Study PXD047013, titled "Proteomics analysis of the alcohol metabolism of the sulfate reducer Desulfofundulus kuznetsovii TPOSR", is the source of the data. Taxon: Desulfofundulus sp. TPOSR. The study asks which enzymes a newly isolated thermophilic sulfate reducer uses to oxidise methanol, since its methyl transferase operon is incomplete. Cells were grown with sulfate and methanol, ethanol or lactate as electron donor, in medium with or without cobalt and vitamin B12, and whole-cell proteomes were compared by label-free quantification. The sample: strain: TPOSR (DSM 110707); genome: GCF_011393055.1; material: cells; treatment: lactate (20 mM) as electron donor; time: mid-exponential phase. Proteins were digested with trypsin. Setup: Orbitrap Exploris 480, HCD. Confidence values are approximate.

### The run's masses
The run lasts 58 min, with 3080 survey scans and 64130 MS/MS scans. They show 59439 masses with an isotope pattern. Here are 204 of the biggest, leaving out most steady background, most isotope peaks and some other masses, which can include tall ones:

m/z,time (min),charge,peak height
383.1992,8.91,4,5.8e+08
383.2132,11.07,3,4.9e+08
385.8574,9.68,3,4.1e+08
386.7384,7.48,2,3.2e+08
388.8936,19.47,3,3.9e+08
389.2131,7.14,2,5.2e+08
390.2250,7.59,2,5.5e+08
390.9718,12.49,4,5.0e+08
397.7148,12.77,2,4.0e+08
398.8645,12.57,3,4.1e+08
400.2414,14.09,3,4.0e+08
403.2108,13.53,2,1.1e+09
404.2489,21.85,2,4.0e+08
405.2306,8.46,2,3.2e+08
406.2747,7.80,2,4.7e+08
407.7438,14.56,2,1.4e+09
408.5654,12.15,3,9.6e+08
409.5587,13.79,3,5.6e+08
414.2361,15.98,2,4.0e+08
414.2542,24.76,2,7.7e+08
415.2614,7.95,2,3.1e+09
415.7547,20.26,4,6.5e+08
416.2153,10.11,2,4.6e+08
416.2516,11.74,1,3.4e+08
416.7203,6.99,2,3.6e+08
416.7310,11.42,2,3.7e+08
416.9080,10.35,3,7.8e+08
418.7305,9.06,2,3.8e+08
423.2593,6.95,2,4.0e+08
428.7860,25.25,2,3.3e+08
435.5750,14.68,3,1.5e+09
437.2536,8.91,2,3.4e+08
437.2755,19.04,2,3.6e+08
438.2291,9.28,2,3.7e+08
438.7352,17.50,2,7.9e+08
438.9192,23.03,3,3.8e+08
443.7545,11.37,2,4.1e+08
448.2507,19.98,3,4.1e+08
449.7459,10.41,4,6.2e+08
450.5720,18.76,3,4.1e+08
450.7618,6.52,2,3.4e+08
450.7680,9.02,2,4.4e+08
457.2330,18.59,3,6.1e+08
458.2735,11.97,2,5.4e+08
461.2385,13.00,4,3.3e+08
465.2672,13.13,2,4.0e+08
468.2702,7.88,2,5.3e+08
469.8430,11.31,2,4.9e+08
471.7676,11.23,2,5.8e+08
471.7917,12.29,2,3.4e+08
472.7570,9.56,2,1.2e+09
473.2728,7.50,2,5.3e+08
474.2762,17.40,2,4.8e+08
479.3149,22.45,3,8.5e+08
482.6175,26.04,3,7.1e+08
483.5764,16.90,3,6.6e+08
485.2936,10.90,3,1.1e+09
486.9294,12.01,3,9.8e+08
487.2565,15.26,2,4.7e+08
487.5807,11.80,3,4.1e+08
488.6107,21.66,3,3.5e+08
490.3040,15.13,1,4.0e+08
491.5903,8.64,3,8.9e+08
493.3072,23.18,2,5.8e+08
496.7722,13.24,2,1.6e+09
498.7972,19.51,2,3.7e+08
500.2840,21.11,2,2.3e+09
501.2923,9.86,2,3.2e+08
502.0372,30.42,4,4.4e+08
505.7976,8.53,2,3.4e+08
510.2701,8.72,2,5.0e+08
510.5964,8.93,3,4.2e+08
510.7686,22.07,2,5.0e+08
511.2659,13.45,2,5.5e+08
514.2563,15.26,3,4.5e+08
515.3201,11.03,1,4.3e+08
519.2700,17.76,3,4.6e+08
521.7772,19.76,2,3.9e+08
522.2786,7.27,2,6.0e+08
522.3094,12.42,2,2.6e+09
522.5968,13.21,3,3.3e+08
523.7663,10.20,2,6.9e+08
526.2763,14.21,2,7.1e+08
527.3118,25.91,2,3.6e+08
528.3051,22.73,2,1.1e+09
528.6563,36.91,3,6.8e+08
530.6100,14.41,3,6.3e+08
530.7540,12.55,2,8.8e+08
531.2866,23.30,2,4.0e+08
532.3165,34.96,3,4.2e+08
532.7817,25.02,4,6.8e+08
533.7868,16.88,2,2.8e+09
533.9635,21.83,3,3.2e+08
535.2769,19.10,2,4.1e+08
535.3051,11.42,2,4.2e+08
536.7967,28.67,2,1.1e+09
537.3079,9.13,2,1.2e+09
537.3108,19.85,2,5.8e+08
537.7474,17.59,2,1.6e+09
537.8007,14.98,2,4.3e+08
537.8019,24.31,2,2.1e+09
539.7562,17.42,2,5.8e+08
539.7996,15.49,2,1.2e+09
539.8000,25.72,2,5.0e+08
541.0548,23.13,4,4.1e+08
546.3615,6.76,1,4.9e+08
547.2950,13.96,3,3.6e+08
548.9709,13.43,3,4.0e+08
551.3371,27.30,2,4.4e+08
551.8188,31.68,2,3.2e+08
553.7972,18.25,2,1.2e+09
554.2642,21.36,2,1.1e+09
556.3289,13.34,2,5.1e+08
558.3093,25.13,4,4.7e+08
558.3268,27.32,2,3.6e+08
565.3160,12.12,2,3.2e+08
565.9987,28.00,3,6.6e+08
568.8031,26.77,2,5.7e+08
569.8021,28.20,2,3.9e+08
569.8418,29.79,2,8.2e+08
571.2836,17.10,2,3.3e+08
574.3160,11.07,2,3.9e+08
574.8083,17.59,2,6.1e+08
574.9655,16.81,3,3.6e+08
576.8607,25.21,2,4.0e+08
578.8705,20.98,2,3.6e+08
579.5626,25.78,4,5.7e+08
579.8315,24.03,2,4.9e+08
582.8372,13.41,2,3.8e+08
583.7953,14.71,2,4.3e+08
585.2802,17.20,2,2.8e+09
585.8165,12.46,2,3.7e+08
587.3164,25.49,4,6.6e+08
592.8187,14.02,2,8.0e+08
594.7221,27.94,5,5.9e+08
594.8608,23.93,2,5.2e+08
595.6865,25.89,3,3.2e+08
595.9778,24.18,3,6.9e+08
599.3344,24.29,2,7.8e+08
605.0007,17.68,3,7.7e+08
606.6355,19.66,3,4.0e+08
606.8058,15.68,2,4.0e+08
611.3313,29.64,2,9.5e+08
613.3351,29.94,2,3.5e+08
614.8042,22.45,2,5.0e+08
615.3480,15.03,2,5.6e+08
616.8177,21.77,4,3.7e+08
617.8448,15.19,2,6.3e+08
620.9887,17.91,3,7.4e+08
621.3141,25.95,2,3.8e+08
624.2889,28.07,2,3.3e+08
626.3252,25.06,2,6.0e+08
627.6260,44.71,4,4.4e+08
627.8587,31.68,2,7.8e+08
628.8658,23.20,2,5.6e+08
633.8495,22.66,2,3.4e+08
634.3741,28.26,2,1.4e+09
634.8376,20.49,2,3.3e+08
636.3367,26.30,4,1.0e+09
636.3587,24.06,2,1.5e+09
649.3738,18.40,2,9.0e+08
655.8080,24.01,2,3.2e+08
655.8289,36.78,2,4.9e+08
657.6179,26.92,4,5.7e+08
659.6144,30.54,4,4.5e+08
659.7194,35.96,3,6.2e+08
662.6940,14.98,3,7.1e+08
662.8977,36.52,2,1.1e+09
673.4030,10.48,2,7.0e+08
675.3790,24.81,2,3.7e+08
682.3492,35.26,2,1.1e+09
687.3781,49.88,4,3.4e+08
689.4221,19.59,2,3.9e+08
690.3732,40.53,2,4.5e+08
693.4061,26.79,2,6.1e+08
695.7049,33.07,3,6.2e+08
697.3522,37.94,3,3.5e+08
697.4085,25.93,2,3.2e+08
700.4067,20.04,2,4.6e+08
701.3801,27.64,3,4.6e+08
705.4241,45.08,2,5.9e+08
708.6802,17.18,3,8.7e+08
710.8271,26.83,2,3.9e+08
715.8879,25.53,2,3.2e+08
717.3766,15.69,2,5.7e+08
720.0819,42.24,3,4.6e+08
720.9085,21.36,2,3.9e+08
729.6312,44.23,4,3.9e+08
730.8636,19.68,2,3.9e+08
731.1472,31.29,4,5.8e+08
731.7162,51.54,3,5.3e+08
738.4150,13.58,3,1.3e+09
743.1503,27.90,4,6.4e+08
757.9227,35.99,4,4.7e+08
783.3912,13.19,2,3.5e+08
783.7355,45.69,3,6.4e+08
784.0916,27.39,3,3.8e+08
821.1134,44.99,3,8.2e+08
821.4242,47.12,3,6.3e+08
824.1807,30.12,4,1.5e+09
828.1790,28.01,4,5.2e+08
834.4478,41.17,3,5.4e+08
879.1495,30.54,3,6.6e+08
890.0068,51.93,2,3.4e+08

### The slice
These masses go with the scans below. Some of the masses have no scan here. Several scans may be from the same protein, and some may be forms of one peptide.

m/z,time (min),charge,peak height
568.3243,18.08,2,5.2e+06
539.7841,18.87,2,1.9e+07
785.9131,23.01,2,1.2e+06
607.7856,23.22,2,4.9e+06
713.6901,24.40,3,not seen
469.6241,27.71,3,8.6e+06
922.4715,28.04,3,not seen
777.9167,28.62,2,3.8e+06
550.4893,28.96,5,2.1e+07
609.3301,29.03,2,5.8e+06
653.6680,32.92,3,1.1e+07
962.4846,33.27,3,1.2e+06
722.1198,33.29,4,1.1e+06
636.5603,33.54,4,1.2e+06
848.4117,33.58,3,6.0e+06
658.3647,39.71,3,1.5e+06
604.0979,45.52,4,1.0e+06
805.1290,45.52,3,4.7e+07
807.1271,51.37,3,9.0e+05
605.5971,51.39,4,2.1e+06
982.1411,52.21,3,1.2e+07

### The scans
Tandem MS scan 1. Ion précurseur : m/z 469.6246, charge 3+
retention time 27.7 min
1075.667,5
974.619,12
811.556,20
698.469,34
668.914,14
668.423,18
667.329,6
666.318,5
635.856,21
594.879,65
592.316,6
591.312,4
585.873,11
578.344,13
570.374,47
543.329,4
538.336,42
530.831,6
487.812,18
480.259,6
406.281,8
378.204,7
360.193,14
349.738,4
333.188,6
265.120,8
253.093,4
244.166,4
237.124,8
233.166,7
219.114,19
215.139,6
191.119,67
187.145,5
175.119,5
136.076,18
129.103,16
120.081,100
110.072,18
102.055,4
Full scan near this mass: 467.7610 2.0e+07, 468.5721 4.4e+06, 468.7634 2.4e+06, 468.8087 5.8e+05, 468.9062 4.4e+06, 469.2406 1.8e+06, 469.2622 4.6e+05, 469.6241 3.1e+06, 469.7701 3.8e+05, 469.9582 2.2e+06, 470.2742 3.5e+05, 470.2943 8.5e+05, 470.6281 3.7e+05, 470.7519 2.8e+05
Fragment annotation: {"120.08": "imm F", "191.12": "a2", "594.88": "y10(2+)", "570.37": "y5", "538.34": "y9(2+)", "698.47": "y6", "811.56": "y7", "219.11": "b2", "136.08": "imm Y", "487.81": "y8(2+)", "129.10": "y1-18", "360.19": "internal LTY-18", "974.62": "y8", "585.87": "y10-18(2+)", "406.28": "y7(2+)", "237.12": "internal TY-28", "265.12": "internal TY", "378.20": "internal LTY", "215.14": "internal LT", "1075.67": "y9", "187.15": "internal LT-28", "349.74": "y6(2+)", "244.17": "y2"}
Peptide: AFLTYLKGLRPK (99%)
Protein: Flavorubredoxin (SAMN02745219_01640, A0A1M6G5M6, Desulfofundulus thermosubterraneus)

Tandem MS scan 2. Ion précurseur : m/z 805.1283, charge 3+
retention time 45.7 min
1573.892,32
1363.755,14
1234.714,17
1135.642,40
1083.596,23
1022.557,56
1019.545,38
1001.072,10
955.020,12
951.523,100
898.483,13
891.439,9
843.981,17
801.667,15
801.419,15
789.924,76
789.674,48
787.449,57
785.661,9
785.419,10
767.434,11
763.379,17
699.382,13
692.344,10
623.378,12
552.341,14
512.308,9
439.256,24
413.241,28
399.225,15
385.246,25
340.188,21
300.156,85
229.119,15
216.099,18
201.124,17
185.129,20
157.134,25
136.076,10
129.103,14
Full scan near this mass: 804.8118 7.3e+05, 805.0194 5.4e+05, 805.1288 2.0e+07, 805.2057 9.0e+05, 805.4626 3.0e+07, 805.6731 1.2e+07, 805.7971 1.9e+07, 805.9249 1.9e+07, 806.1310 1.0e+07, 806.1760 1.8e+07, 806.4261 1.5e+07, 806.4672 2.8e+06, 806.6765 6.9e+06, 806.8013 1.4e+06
Fragment annotation: nothing assigned
Peptide: no reliable match

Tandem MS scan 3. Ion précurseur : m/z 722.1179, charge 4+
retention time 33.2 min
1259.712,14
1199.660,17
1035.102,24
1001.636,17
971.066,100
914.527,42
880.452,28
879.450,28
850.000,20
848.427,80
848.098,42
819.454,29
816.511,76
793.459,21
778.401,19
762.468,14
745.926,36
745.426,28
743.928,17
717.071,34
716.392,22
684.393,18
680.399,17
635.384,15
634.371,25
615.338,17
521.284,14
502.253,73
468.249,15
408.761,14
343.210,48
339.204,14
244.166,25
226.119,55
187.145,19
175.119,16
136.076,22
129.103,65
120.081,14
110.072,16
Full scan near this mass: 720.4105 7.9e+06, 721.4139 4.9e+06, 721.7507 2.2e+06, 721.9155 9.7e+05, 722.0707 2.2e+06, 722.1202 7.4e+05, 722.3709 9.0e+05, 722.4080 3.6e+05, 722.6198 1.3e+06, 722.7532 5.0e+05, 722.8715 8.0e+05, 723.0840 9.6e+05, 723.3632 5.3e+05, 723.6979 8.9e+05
Fragment annotation: {"502.25": "y4", "129.10": "y1-18", "880.45": "b15-17(2+)", "879.45": "y7", "136.08": "imm Y", "187.15": "a2", "778.40": "y6", "615.34": "y5", "110.07": "imm H", "120.08": "imm F"}
Peptide: TLKFVHTPMVHWPDSMVTYIPEEK (60%)
Protein: Flavorubredoxin (SAMN02745219_01640, A0A1M6G5M6, Desulfofundulus thermosubterraneus), if the peptide is right

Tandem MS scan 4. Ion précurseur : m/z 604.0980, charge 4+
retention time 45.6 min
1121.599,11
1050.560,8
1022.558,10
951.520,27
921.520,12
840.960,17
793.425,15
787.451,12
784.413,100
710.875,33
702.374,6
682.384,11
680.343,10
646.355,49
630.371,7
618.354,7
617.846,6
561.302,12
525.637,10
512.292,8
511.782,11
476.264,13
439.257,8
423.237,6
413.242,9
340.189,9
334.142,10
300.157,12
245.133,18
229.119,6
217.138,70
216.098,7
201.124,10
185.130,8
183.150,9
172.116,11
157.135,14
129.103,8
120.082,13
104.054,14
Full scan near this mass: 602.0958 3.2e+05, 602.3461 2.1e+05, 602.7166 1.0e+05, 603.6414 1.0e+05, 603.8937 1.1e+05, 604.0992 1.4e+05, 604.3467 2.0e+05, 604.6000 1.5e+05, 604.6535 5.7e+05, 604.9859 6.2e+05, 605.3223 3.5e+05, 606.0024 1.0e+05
Fragment annotation: nothing assigned
Peptide: not identified

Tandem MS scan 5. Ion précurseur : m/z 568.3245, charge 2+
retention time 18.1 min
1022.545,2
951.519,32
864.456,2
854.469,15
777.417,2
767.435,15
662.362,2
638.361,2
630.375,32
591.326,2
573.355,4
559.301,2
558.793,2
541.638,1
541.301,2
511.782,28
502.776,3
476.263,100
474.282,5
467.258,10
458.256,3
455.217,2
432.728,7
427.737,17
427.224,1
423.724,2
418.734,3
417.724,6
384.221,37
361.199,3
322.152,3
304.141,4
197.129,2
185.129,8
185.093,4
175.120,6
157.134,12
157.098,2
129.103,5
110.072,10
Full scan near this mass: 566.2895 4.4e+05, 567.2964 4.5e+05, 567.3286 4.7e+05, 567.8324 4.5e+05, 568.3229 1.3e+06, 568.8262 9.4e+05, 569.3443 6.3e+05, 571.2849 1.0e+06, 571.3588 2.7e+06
Fragment annotation: {"476.26": "y8(2+)", "384.22": "y6(2+)", "630.38": "y5", "951.52": "y8", "511.78": "y9(2+)", "427.74": "y7(2+)", "854.47": "y7", "767.44": "y6", "157.13": "a2", "110.07": "imm H", "467.26": "y8-18(2+)", "185.13": "b2", "175.12": "y1", "474.28": "y3", "129.10": "internal GV-28", "573.36": "y4", "304.14": "internal PSH-18", "185.09": "internal PS", "418.73": "y7-18(2+)", "502.78": "y9-18(2+)", "322.15": "internal PSH", "361.20": "y2", "157.10": "internal GV", "591.33": "internal PSHGVI", "662.36": "b7"}
Peptide: IAPSHGVIWR (99%)
Protein: Flavorubredoxin (SAMN02745219_01640, A0A1M6G5M6, Desulfofundulus thermosubterraneus)

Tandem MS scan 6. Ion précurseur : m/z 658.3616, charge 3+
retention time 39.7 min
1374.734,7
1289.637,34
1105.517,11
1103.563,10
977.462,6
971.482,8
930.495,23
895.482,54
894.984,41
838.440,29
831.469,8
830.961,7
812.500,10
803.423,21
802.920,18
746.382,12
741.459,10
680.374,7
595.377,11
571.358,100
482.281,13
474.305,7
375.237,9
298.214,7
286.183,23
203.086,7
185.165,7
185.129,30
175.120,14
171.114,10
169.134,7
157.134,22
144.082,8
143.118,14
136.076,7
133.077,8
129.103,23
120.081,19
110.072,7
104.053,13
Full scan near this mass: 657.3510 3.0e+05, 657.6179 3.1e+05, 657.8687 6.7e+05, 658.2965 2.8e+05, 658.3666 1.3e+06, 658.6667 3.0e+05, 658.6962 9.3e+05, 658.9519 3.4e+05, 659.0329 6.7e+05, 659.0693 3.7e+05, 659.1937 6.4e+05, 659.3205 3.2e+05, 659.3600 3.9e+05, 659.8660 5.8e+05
Fragment annotation: {"571.36": "y5", "895.48": "y17(2+)+i", "894.98": "y17(2+)", "1289.64": "b13", "185.13": "b2", "838.44": "y16(2+)", "930.50": "y18(2+)", "286.18": "y5(2+)", "157.13": "a2", "803.42": "y15(2+)+i", "802.92": "y15(2+)", "175.12": "y1", "143.12": "internal GL-28", "746.38": "y14(2+)", "812.50": "y8", "741.46": "y7", "171.11": "internal GL", "375.24": "y3", "474.31": "y4", "298.21": "b3"}
Peptide: IALALQDGLEDAGIPVTVR with a sodium ion in place of a proton (+21.982 Da); the site is not settled (90%)
Protein: Flavorubredoxin (SAMN02745219_01640, A0A1M6G5M6, Desulfofundulus thermosubterraneus)

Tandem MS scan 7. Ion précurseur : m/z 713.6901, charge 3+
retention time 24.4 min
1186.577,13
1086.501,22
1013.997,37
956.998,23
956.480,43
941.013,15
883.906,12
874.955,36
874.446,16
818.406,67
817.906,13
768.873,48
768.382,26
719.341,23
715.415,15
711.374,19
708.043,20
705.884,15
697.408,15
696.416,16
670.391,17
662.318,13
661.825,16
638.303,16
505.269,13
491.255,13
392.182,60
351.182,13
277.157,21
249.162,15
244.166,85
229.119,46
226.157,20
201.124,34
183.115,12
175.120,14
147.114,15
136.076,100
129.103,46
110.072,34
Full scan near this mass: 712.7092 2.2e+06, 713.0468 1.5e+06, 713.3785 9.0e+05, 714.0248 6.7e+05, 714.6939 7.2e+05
Fragment annotation: {"136.08": "imm Y", "244.17": "y2", "392.18": "b3", "129.10": "y1-18", "229.12": "b2", "201.12": "a2", "110.07": "imm H", "768.38": "y14(2+)", "1086.50": "y10", "277.16": "internal YL", "226.16": "y2-18", "711.37": "y7", "874.45": "y16(2+)", "147.11": "y1", "249.16": "internal YL-28", "491.26": "internal DYLV", "505.27": "b4", "351.18": "internal VNH", "817.91": "y15(2+)"}
Peptide: IDYLVVNHVEMDHSGSVPK (90%)
Protein: Flavorubredoxin (SAMN02745219_01640, A0A1M6G5M6, Desulfofundulus thermosubterraneus)

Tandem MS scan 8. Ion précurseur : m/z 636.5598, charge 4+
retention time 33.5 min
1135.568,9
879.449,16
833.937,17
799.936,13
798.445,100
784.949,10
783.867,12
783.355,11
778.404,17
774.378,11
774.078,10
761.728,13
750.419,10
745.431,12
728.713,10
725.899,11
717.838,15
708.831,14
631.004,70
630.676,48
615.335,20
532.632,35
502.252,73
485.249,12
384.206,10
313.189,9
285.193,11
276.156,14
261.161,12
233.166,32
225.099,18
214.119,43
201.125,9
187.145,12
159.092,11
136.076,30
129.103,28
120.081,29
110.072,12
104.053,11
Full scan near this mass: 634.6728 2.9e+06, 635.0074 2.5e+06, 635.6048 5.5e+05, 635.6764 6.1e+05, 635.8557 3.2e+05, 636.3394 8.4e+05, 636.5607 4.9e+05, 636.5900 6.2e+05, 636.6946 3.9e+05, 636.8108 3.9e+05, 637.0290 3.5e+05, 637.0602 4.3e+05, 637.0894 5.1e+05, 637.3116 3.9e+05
Fragment annotation: {"502.25": "y4", "136.08": "imm Y", "120.08": "imm F", "129.10": "y1-18", "615.34": "y5", "778.40": "y6", "879.45": "y7", "717.84": "b12(2+)", "708.83": "b12-18(2+)", "276.16": "y2", "485.25": "b4", "110.07": "imm H", "159.09": "imm W", "783.36": "b13(2+)", "104.05": "imm M", "384.21": "b3", "1135.57": "b9"}
Peptide: FVHTPMVHWPDSMVTYIPEEK (99%)
Protein: Flavorubredoxin (SAMN02745219_01640, A0A1M6G5M6, Desulfofundulus thermosubterraneus)

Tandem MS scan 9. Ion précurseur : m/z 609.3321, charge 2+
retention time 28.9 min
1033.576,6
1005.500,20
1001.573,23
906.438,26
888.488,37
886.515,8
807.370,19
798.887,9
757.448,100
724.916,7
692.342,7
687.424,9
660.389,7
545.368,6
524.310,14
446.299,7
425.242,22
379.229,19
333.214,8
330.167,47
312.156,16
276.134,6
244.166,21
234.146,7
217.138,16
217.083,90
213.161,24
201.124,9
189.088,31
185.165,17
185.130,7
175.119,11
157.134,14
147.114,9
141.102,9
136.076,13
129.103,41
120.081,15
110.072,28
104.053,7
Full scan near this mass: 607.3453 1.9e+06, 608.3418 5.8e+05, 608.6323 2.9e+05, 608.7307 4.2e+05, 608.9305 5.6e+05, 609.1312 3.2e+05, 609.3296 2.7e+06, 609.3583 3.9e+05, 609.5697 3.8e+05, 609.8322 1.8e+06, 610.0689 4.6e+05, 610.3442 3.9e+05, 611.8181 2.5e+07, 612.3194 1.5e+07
Fragment annotation: {"757.45": "y7", "217.08": "b2", "330.17": "b3", "129.10": "y1-18", "888.49": "y8", "189.09": "a2", "213.16": "internal VL", "1001.57": "y9", "425.24": "internal PDVL", "379.23": "y7(2+)", "185.17": "internal VL-28", "312.16": "b3-18", "524.31": "internal PDVLV", "147.11": "y1", "333.21": "y3", "446.30": "y4", "104.05": "imm M", "234.15": "y2", "660.39": "y6", "545.37": "y5"}
Peptide: SEIMPDVLVSK (99%)
Protein: Flavorubredoxin (SAMN02745219_01640, A0A1M6G5M6, Desulfofundulus thermosubterraneus)

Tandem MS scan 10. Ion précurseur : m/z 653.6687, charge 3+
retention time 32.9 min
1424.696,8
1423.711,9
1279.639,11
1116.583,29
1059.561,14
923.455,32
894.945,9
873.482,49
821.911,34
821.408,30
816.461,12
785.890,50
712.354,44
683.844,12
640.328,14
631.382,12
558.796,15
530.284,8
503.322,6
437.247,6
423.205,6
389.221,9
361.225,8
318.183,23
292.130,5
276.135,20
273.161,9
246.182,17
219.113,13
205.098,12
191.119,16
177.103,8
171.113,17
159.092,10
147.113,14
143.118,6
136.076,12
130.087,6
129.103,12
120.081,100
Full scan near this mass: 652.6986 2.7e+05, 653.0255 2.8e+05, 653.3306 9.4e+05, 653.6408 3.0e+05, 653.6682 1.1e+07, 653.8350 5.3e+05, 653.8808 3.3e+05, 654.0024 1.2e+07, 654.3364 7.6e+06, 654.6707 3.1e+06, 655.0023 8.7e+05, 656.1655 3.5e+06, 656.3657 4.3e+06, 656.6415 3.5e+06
Fragment annotation: {"120.08": "imm F", "785.89": "y15(2+)", "873.48": "y9", "712.35": "y14(2+)", "821.91": "y16(2+)+i", "923.46": "y18(2+)", "821.41": "y16(2+)", "1116.58": "y11", "318.18": "b3", "276.14": "internal GFA", "246.18": "y2", "171.11": "b2", "191.12": "internal FA-28", "558.80": "y11(2+)", "640.33": "y12(2+)", "147.11": "y1", "1059.56": "y10", "219.11": "internal FA", "136.08": "imm Y", "129.10": "y1-18", "205.10": "internal GF", "816.46": "y8", "683.84": "y13(2+)", "631.38": "y6", "1279.64": "y12", "159.09": "imm W", "1423.71": "y14", "894.95": "y17(2+)", "389.22": "b4", "361.23": "a4", "177.10": "internal GF-28", "530.28": "y10(2+)", "437.25": "y9(2+)", "143.12": "a2", "503.32": "y4", "130.09": "y1-17", "423.21": "internal GFAF", "292.13": "internal FGS"}
Peptide: IGFAFGSYGWGGQGAKEVK (99%)
Protein: Flavorubredoxin (SAMN02745219_01640, A0A1M6G5M6, Desulfofundulus thermosubterraneus)

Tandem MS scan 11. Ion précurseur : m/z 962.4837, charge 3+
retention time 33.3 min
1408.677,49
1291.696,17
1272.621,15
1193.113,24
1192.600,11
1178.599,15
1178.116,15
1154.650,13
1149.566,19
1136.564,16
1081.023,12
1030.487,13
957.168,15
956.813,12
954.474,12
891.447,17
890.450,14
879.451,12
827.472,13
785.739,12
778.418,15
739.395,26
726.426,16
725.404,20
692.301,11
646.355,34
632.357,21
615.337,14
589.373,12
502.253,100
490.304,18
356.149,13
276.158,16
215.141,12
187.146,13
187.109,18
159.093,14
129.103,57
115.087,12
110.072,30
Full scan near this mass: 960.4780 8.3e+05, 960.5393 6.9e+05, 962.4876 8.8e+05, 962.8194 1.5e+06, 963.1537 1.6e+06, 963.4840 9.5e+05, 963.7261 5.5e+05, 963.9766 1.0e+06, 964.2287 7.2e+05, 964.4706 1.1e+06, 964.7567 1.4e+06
Compared with scan 8, this peptide measures about 342.22 Da heavier. Shared peaks include that scan's y2, y4, y5 and y7. Moved by the same mass, divided by the ion's charge: scan 8's b3 to 726.43 (b6 here), b4 to 827.47 (b7 here), b13(2+) to 954.47 (b16(2+) here).
Fragment annotation: {"502.25": "y4", "129.10": "y1-18", "1408.68": "y12", "646.36": "b11(2+)", "110.07": "imm H", "739.40": "b12(2+)", "490.30": "b4", "1291.70": "b11", "276.16": "y2", "726.43": "b6", "1178.60": "y10-18", "615.34": "y5", "159.09": "imm W", "827.47": "b7", "356.15": "internal PEE", "1154.65": "b10", "187.15": "a2", "956.81": "precursor-17(3+)", "879.45": "y7", "589.37": "b5", "954.47": "b16(2+)", "215.14": "b2", "1192.60": "b20(2+)"}
Peptide: TLKFVHTPMVHWPDSMVTYIPEEK (99%)
Protein: Flavorubredoxin (SAMN02745219_01640, A0A1M6G5M6, Desulfofundulus thermosubterraneus)

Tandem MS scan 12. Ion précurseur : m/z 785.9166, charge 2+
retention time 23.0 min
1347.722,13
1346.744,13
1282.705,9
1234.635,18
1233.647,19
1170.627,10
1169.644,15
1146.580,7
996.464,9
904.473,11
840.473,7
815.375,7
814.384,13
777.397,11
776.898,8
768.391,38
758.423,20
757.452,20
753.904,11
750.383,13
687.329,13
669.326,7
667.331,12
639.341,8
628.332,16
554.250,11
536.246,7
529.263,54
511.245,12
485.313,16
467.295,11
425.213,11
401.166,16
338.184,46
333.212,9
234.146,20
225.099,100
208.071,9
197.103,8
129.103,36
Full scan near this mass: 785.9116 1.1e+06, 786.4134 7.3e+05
Relative to scan 9, this peptide measures about 353.17 Da heavier. The peaks in common include scan 9's y2, y3 and y7.
Fragment annotation: {"225.10": "b2", "338.18": "b3", "129.10": "y1-18", "757.45": "y7", "234.15": "y2", "1233.65": "y11", "1169.64": "y11-64", "1346.74": "y12", "814.38": "b7", "750.38": "b7-64", "667.33": "b6", "904.47": "y8", "425.21": "b4", "554.25": "b5", "777.40": "precursor-17(2+)", "333.21": "y3", "776.90": "precursor-18(2+)", "197.10": "a2", "536.25": "b5-18"}
Peptide: SHISEIM[+15.9949]PDVLVSK (99%)
Protein: Flavorubredoxin (SAMN02745219_01640, A0A1M6G5M6, Desulfofundulus thermosubterraneus)

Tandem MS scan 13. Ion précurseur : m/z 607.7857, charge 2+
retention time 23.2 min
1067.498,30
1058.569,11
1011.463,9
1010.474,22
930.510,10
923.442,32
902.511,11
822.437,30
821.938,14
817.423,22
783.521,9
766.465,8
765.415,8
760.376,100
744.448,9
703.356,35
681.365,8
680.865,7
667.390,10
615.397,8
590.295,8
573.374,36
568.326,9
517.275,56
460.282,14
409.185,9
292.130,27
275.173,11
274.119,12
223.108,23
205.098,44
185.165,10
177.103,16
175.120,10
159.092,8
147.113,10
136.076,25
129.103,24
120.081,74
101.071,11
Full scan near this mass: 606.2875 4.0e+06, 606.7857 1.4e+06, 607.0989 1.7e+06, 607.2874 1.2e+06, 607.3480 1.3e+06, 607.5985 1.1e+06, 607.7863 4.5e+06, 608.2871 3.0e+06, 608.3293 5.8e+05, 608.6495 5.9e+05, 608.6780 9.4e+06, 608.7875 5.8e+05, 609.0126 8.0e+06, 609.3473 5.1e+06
Fragment annotation: {"760.38": "y8", "120.08": "imm F", "517.28": "y6", "205.10": "b2", "703.36": "y7", "923.44": "y9", "1067.50": "y11", "292.13": "b3", "136.08": "imm Y", "129.10": "y1-18", "1010.47": "y10", "177.10": "a2", "274.12": "b3-18", "101.07": "imm Q", "275.17": "y3", "147.11": "y1", "159.09": "imm W"}
Peptide: FGSYGWGGQGAK (99%)
Protein: Flavorubredoxin (SAMN02745219_01640, A0A1M6G5M6, Desulfofundulus thermosubterraneus)

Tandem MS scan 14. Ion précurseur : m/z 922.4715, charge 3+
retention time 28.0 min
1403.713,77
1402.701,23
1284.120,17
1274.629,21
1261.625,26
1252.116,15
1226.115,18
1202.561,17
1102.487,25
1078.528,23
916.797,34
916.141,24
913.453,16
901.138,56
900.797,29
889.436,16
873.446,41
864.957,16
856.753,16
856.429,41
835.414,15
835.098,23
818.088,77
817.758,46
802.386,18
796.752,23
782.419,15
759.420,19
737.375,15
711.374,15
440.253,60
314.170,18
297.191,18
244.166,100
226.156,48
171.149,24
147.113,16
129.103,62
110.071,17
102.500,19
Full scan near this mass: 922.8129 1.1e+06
Compared with scan 7, the neutral mass is about 626.34 Da heavier. Recurring here: that scan's y1, y2 and y7.
Fragment annotation: {"244.17": "y2", "129.10": "y1-18", "901.14": "precursor-64(3+)", "226.16": "y2-18", "916.80": "precursor-17(3+)", "1261.63": "b23(2+)", "1102.49": "y10", "171.15": "a2", "1078.53": "y19(2+)", "314.17": "b3", "297.19": "internal PAK", "110.07": "imm H", "1284.12": "y23(2+)", "147.11": "y1", "711.37": "y7"}
Peptide: VVDPAKIDYLVVN[+0.9840]HVEM[+15.9949]DHSGSVPK (50%) / VVDPAKIDYLVVNHVEM[+15.9949]DHSGSVPK picked at isotope +1 (35%)
The 1 Da shift has two readings: isotope or deamidation.
Protein: Flavorubredoxin (SAMN02745219_01640, A0A1M6G5M6, Desulfofundulus thermosubterraneus)

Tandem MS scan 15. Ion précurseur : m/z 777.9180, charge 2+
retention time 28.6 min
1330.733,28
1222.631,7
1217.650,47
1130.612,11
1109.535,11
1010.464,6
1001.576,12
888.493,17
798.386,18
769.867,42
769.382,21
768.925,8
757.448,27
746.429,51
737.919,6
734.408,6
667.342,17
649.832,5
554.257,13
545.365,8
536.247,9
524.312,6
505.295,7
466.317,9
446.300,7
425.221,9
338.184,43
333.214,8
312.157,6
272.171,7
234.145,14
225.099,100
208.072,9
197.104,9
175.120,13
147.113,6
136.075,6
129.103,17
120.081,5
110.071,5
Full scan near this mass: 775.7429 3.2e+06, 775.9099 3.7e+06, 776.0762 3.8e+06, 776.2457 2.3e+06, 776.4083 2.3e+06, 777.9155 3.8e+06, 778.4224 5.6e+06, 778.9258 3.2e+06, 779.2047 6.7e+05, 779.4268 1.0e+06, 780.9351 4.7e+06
Relative to scan 12, this peptide measures about 16.00 Da lighter. Recurring here: scan 12's b2, b3, b4, b5, b6, y2, y3 and y7. Shifted by that mass: scan 12's b7 to 798.39, y8 to 888.49, y11 to 1217.65, y12 to 1330.73.
Fragment annotation: {"225.10": "b2", "1217.65": "y11", "338.18": "b3", "1330.73": "y12", "757.45": "y7", "798.39": "b7", "129.10": "y1-18", "888.49": "y8", "667.34": "b6", "234.15": "y2", "554.26": "b5", "1001.58": "y9", "1109.54": "b10", "1130.61": "y10", "536.25": "b5-18", "197.10": "a2", "425.22": "b4", "333.21": "y3", "545.37": "y5", "1222.63": "b11", "446.30": "y4", "147.11": "y1", "524.31": "internal PDVLV", "1010.46": "b9", "734.41": "y13(2+)", "312.16": "internal PDV", "110.07": "imm H"}
Peptide: SHISEIMPDVLVSK (99%)
Protein: Flavorubredoxin (SAMN02745219_01640, A0A1M6G5M6, Desulfofundulus thermosubterraneus)

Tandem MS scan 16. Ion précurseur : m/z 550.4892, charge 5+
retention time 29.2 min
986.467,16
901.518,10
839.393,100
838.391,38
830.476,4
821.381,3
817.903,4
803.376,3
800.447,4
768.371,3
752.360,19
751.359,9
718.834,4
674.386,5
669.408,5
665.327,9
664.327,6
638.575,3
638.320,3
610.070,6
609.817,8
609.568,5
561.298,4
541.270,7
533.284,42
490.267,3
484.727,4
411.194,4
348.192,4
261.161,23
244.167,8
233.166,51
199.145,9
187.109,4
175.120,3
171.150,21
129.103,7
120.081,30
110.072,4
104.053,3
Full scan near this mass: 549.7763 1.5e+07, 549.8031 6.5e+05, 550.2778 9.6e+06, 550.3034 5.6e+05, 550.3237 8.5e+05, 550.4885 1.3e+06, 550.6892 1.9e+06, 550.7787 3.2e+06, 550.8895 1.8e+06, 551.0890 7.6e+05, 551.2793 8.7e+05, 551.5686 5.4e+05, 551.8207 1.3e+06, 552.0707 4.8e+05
Against scan 7, the neutral mass is about 609.36 Da heavier. The peaks in common include that scan's y2, y14(2+) and y15(2+).
Fragment annotation: {"171.15": "a2", "199.15": "b2", "244.17": "y2", "129.10": "y1-18", "110.07": "imm H", "817.90": "y15(2+)", "718.83": "y13(2+)", "768.37": "y14(2+)", "104.05": "imm M"}
Peptide: VVDPAKIDYLVVNHVEMDHSGSVPK (60%)
Protein: Flavorubredoxin (SAMN02745219_01640, A0A1M6G5M6, Desulfofundulus thermosubterraneus), if the peptide is right
Probable co-eluting peptide: VVAGVLGELSR (2+, m/z 550.33): y1 175.12, y5 561.30, y6 674.39, y8 830.48, y9 901.52

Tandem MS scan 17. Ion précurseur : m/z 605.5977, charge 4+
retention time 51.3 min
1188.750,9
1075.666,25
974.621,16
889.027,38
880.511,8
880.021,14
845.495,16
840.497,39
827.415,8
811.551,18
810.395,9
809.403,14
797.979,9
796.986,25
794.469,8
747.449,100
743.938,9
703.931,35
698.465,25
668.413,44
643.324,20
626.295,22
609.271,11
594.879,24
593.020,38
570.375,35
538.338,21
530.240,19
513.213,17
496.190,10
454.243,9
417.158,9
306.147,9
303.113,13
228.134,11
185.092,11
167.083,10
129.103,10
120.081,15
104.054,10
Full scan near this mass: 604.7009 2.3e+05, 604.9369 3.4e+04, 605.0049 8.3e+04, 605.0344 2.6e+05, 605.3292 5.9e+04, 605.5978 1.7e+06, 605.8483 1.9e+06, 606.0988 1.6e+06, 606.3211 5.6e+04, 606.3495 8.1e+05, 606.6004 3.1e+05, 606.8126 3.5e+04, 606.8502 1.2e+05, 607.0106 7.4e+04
Relative to scan 1, this peptide measures about 1012.51 Da heavier. Shared peaks include that scan's y5, y6, y7, y8, y9, y9(2+) and y10(2+).
Fragment annotation: {"747.45": "y13(2+)", "668.41": "y11(2+)", "840.50": "y15(2+)", "593.02": "y16(3+)", "889.03": "y16(2+)", "703.93": "y12(2+)", "570.38": "y5", "796.99": "y14(2+)", "698.47": "y6", "1075.67": "y9", "594.88": "y10(2+)", "626.30": "b6-17", "538.34": "y9(2+)", "643.32": "b6", "530.24": "b5", "811.55": "y7", "513.21": "b5-17", "974.62": "y8", "120.08": "imm F", "880.02": "y16-18(2+)", "809.40": "b8-18", "303.11": "internal NGM", "185.09": "internal PS", "228.13": "b2", "104.05": "imm M", "129.10": "y1-18", "167.08": "internal PS-18", "1188.75": "y10", "306.15": "internal SAF", "417.16": "internal NNGM", "880.51": "y16-17(2+)", "827.42": "b8"}
Peptide: LNNGMLPSVSAFLTYLKGLRPK (99%)
Protein: Flavorubredoxin (SAMN02745219_01640, A0A1M6G5M6, Desulfofundulus thermosubterraneus)

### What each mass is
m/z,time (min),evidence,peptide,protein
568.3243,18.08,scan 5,IAPSHGVIWR,Flavorubredoxin (A0A1M6G5M6)
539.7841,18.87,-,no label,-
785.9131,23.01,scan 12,SHISEIM[+15.9949]PDVLVSK,Flavorubredoxin (A0A1M6G5M6)
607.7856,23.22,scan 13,FGSYGWGGQGAK,Flavorubredoxin (A0A1M6G5M6)
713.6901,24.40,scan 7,IDYLVVNHVEMDHSGSVPK,Flavorubredoxin (A0A1M6G5M6)
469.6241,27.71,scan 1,AFLTYLKGLRPK,Flavorubredoxin (A0A1M6G5M6)
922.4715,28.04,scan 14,VVDPAKIDYLVVN[+0.9840]HVEM[+15.9949]DHSGSVPK (uncertain),Flavorubredoxin (A0A1M6G5M6)
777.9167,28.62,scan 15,SHISEIMPDVLVSK,Flavorubredoxin (A0A1M6G5M6)
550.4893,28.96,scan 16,VVDPAKIDYLVVNHVEMDHSGSVPK (uncertain),"Flavorubredoxin (A0A1M6G5M6), if the peptide is right"
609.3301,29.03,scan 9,SEIMPDVLVSK,Flavorubredoxin (A0A1M6G5M6)
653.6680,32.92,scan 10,IGFAFGSYGWGGQGAKEVK,Flavorubredoxin (A0A1M6G5M6)
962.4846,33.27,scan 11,TLKFVHTPMVHWPDSMVTYIPEEK,Flavorubredoxin (A0A1M6G5M6)
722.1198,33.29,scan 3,TLKFVHTPMVHWPDSMVTYIPEEK (uncertain),"Flavorubredoxin (A0A1M6G5M6), if the peptide is right"
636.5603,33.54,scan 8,FVHTPMVHWPDSMVTYIPEEK,Flavorubredoxin (A0A1M6G5M6)
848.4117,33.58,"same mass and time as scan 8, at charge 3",FVHTPMVHWPDSMVTYIPEEK,Flavorubredoxin (A0A1M6G5M6)
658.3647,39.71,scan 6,"IALALQDGLEDAGIPVTVR and a sodium ion in place of a proton (+21.982 Da), position not fixed by the fragments",Flavorubredoxin (A0A1M6G5M6)
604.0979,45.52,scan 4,no label,-
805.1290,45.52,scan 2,no label,-
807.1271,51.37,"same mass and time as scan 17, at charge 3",LNNGMLPSVSAFLTYLKGLRPK,Flavorubredoxin (A0A1M6G5M6)
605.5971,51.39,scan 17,LNNGMLPSVSAFLTYLKGLRPK,Flavorubredoxin (A0A1M6G5M6)
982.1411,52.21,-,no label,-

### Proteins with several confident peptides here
- Scans 1, 5, 6, 7, 8, 9, 10, 11, 12, 13, 14, 15 and 17: 12 peptides of Flavorubredoxin (SAMN02745219_01640, A0A1M6G5M6, Desulfofundulus thermosubterraneus). These scans cover residues 65-89, 134-157, 218-227, 263-281, 286-299, 308-329 and 332-350 of its 390 residues. Scans 3 and 16 may belong here too.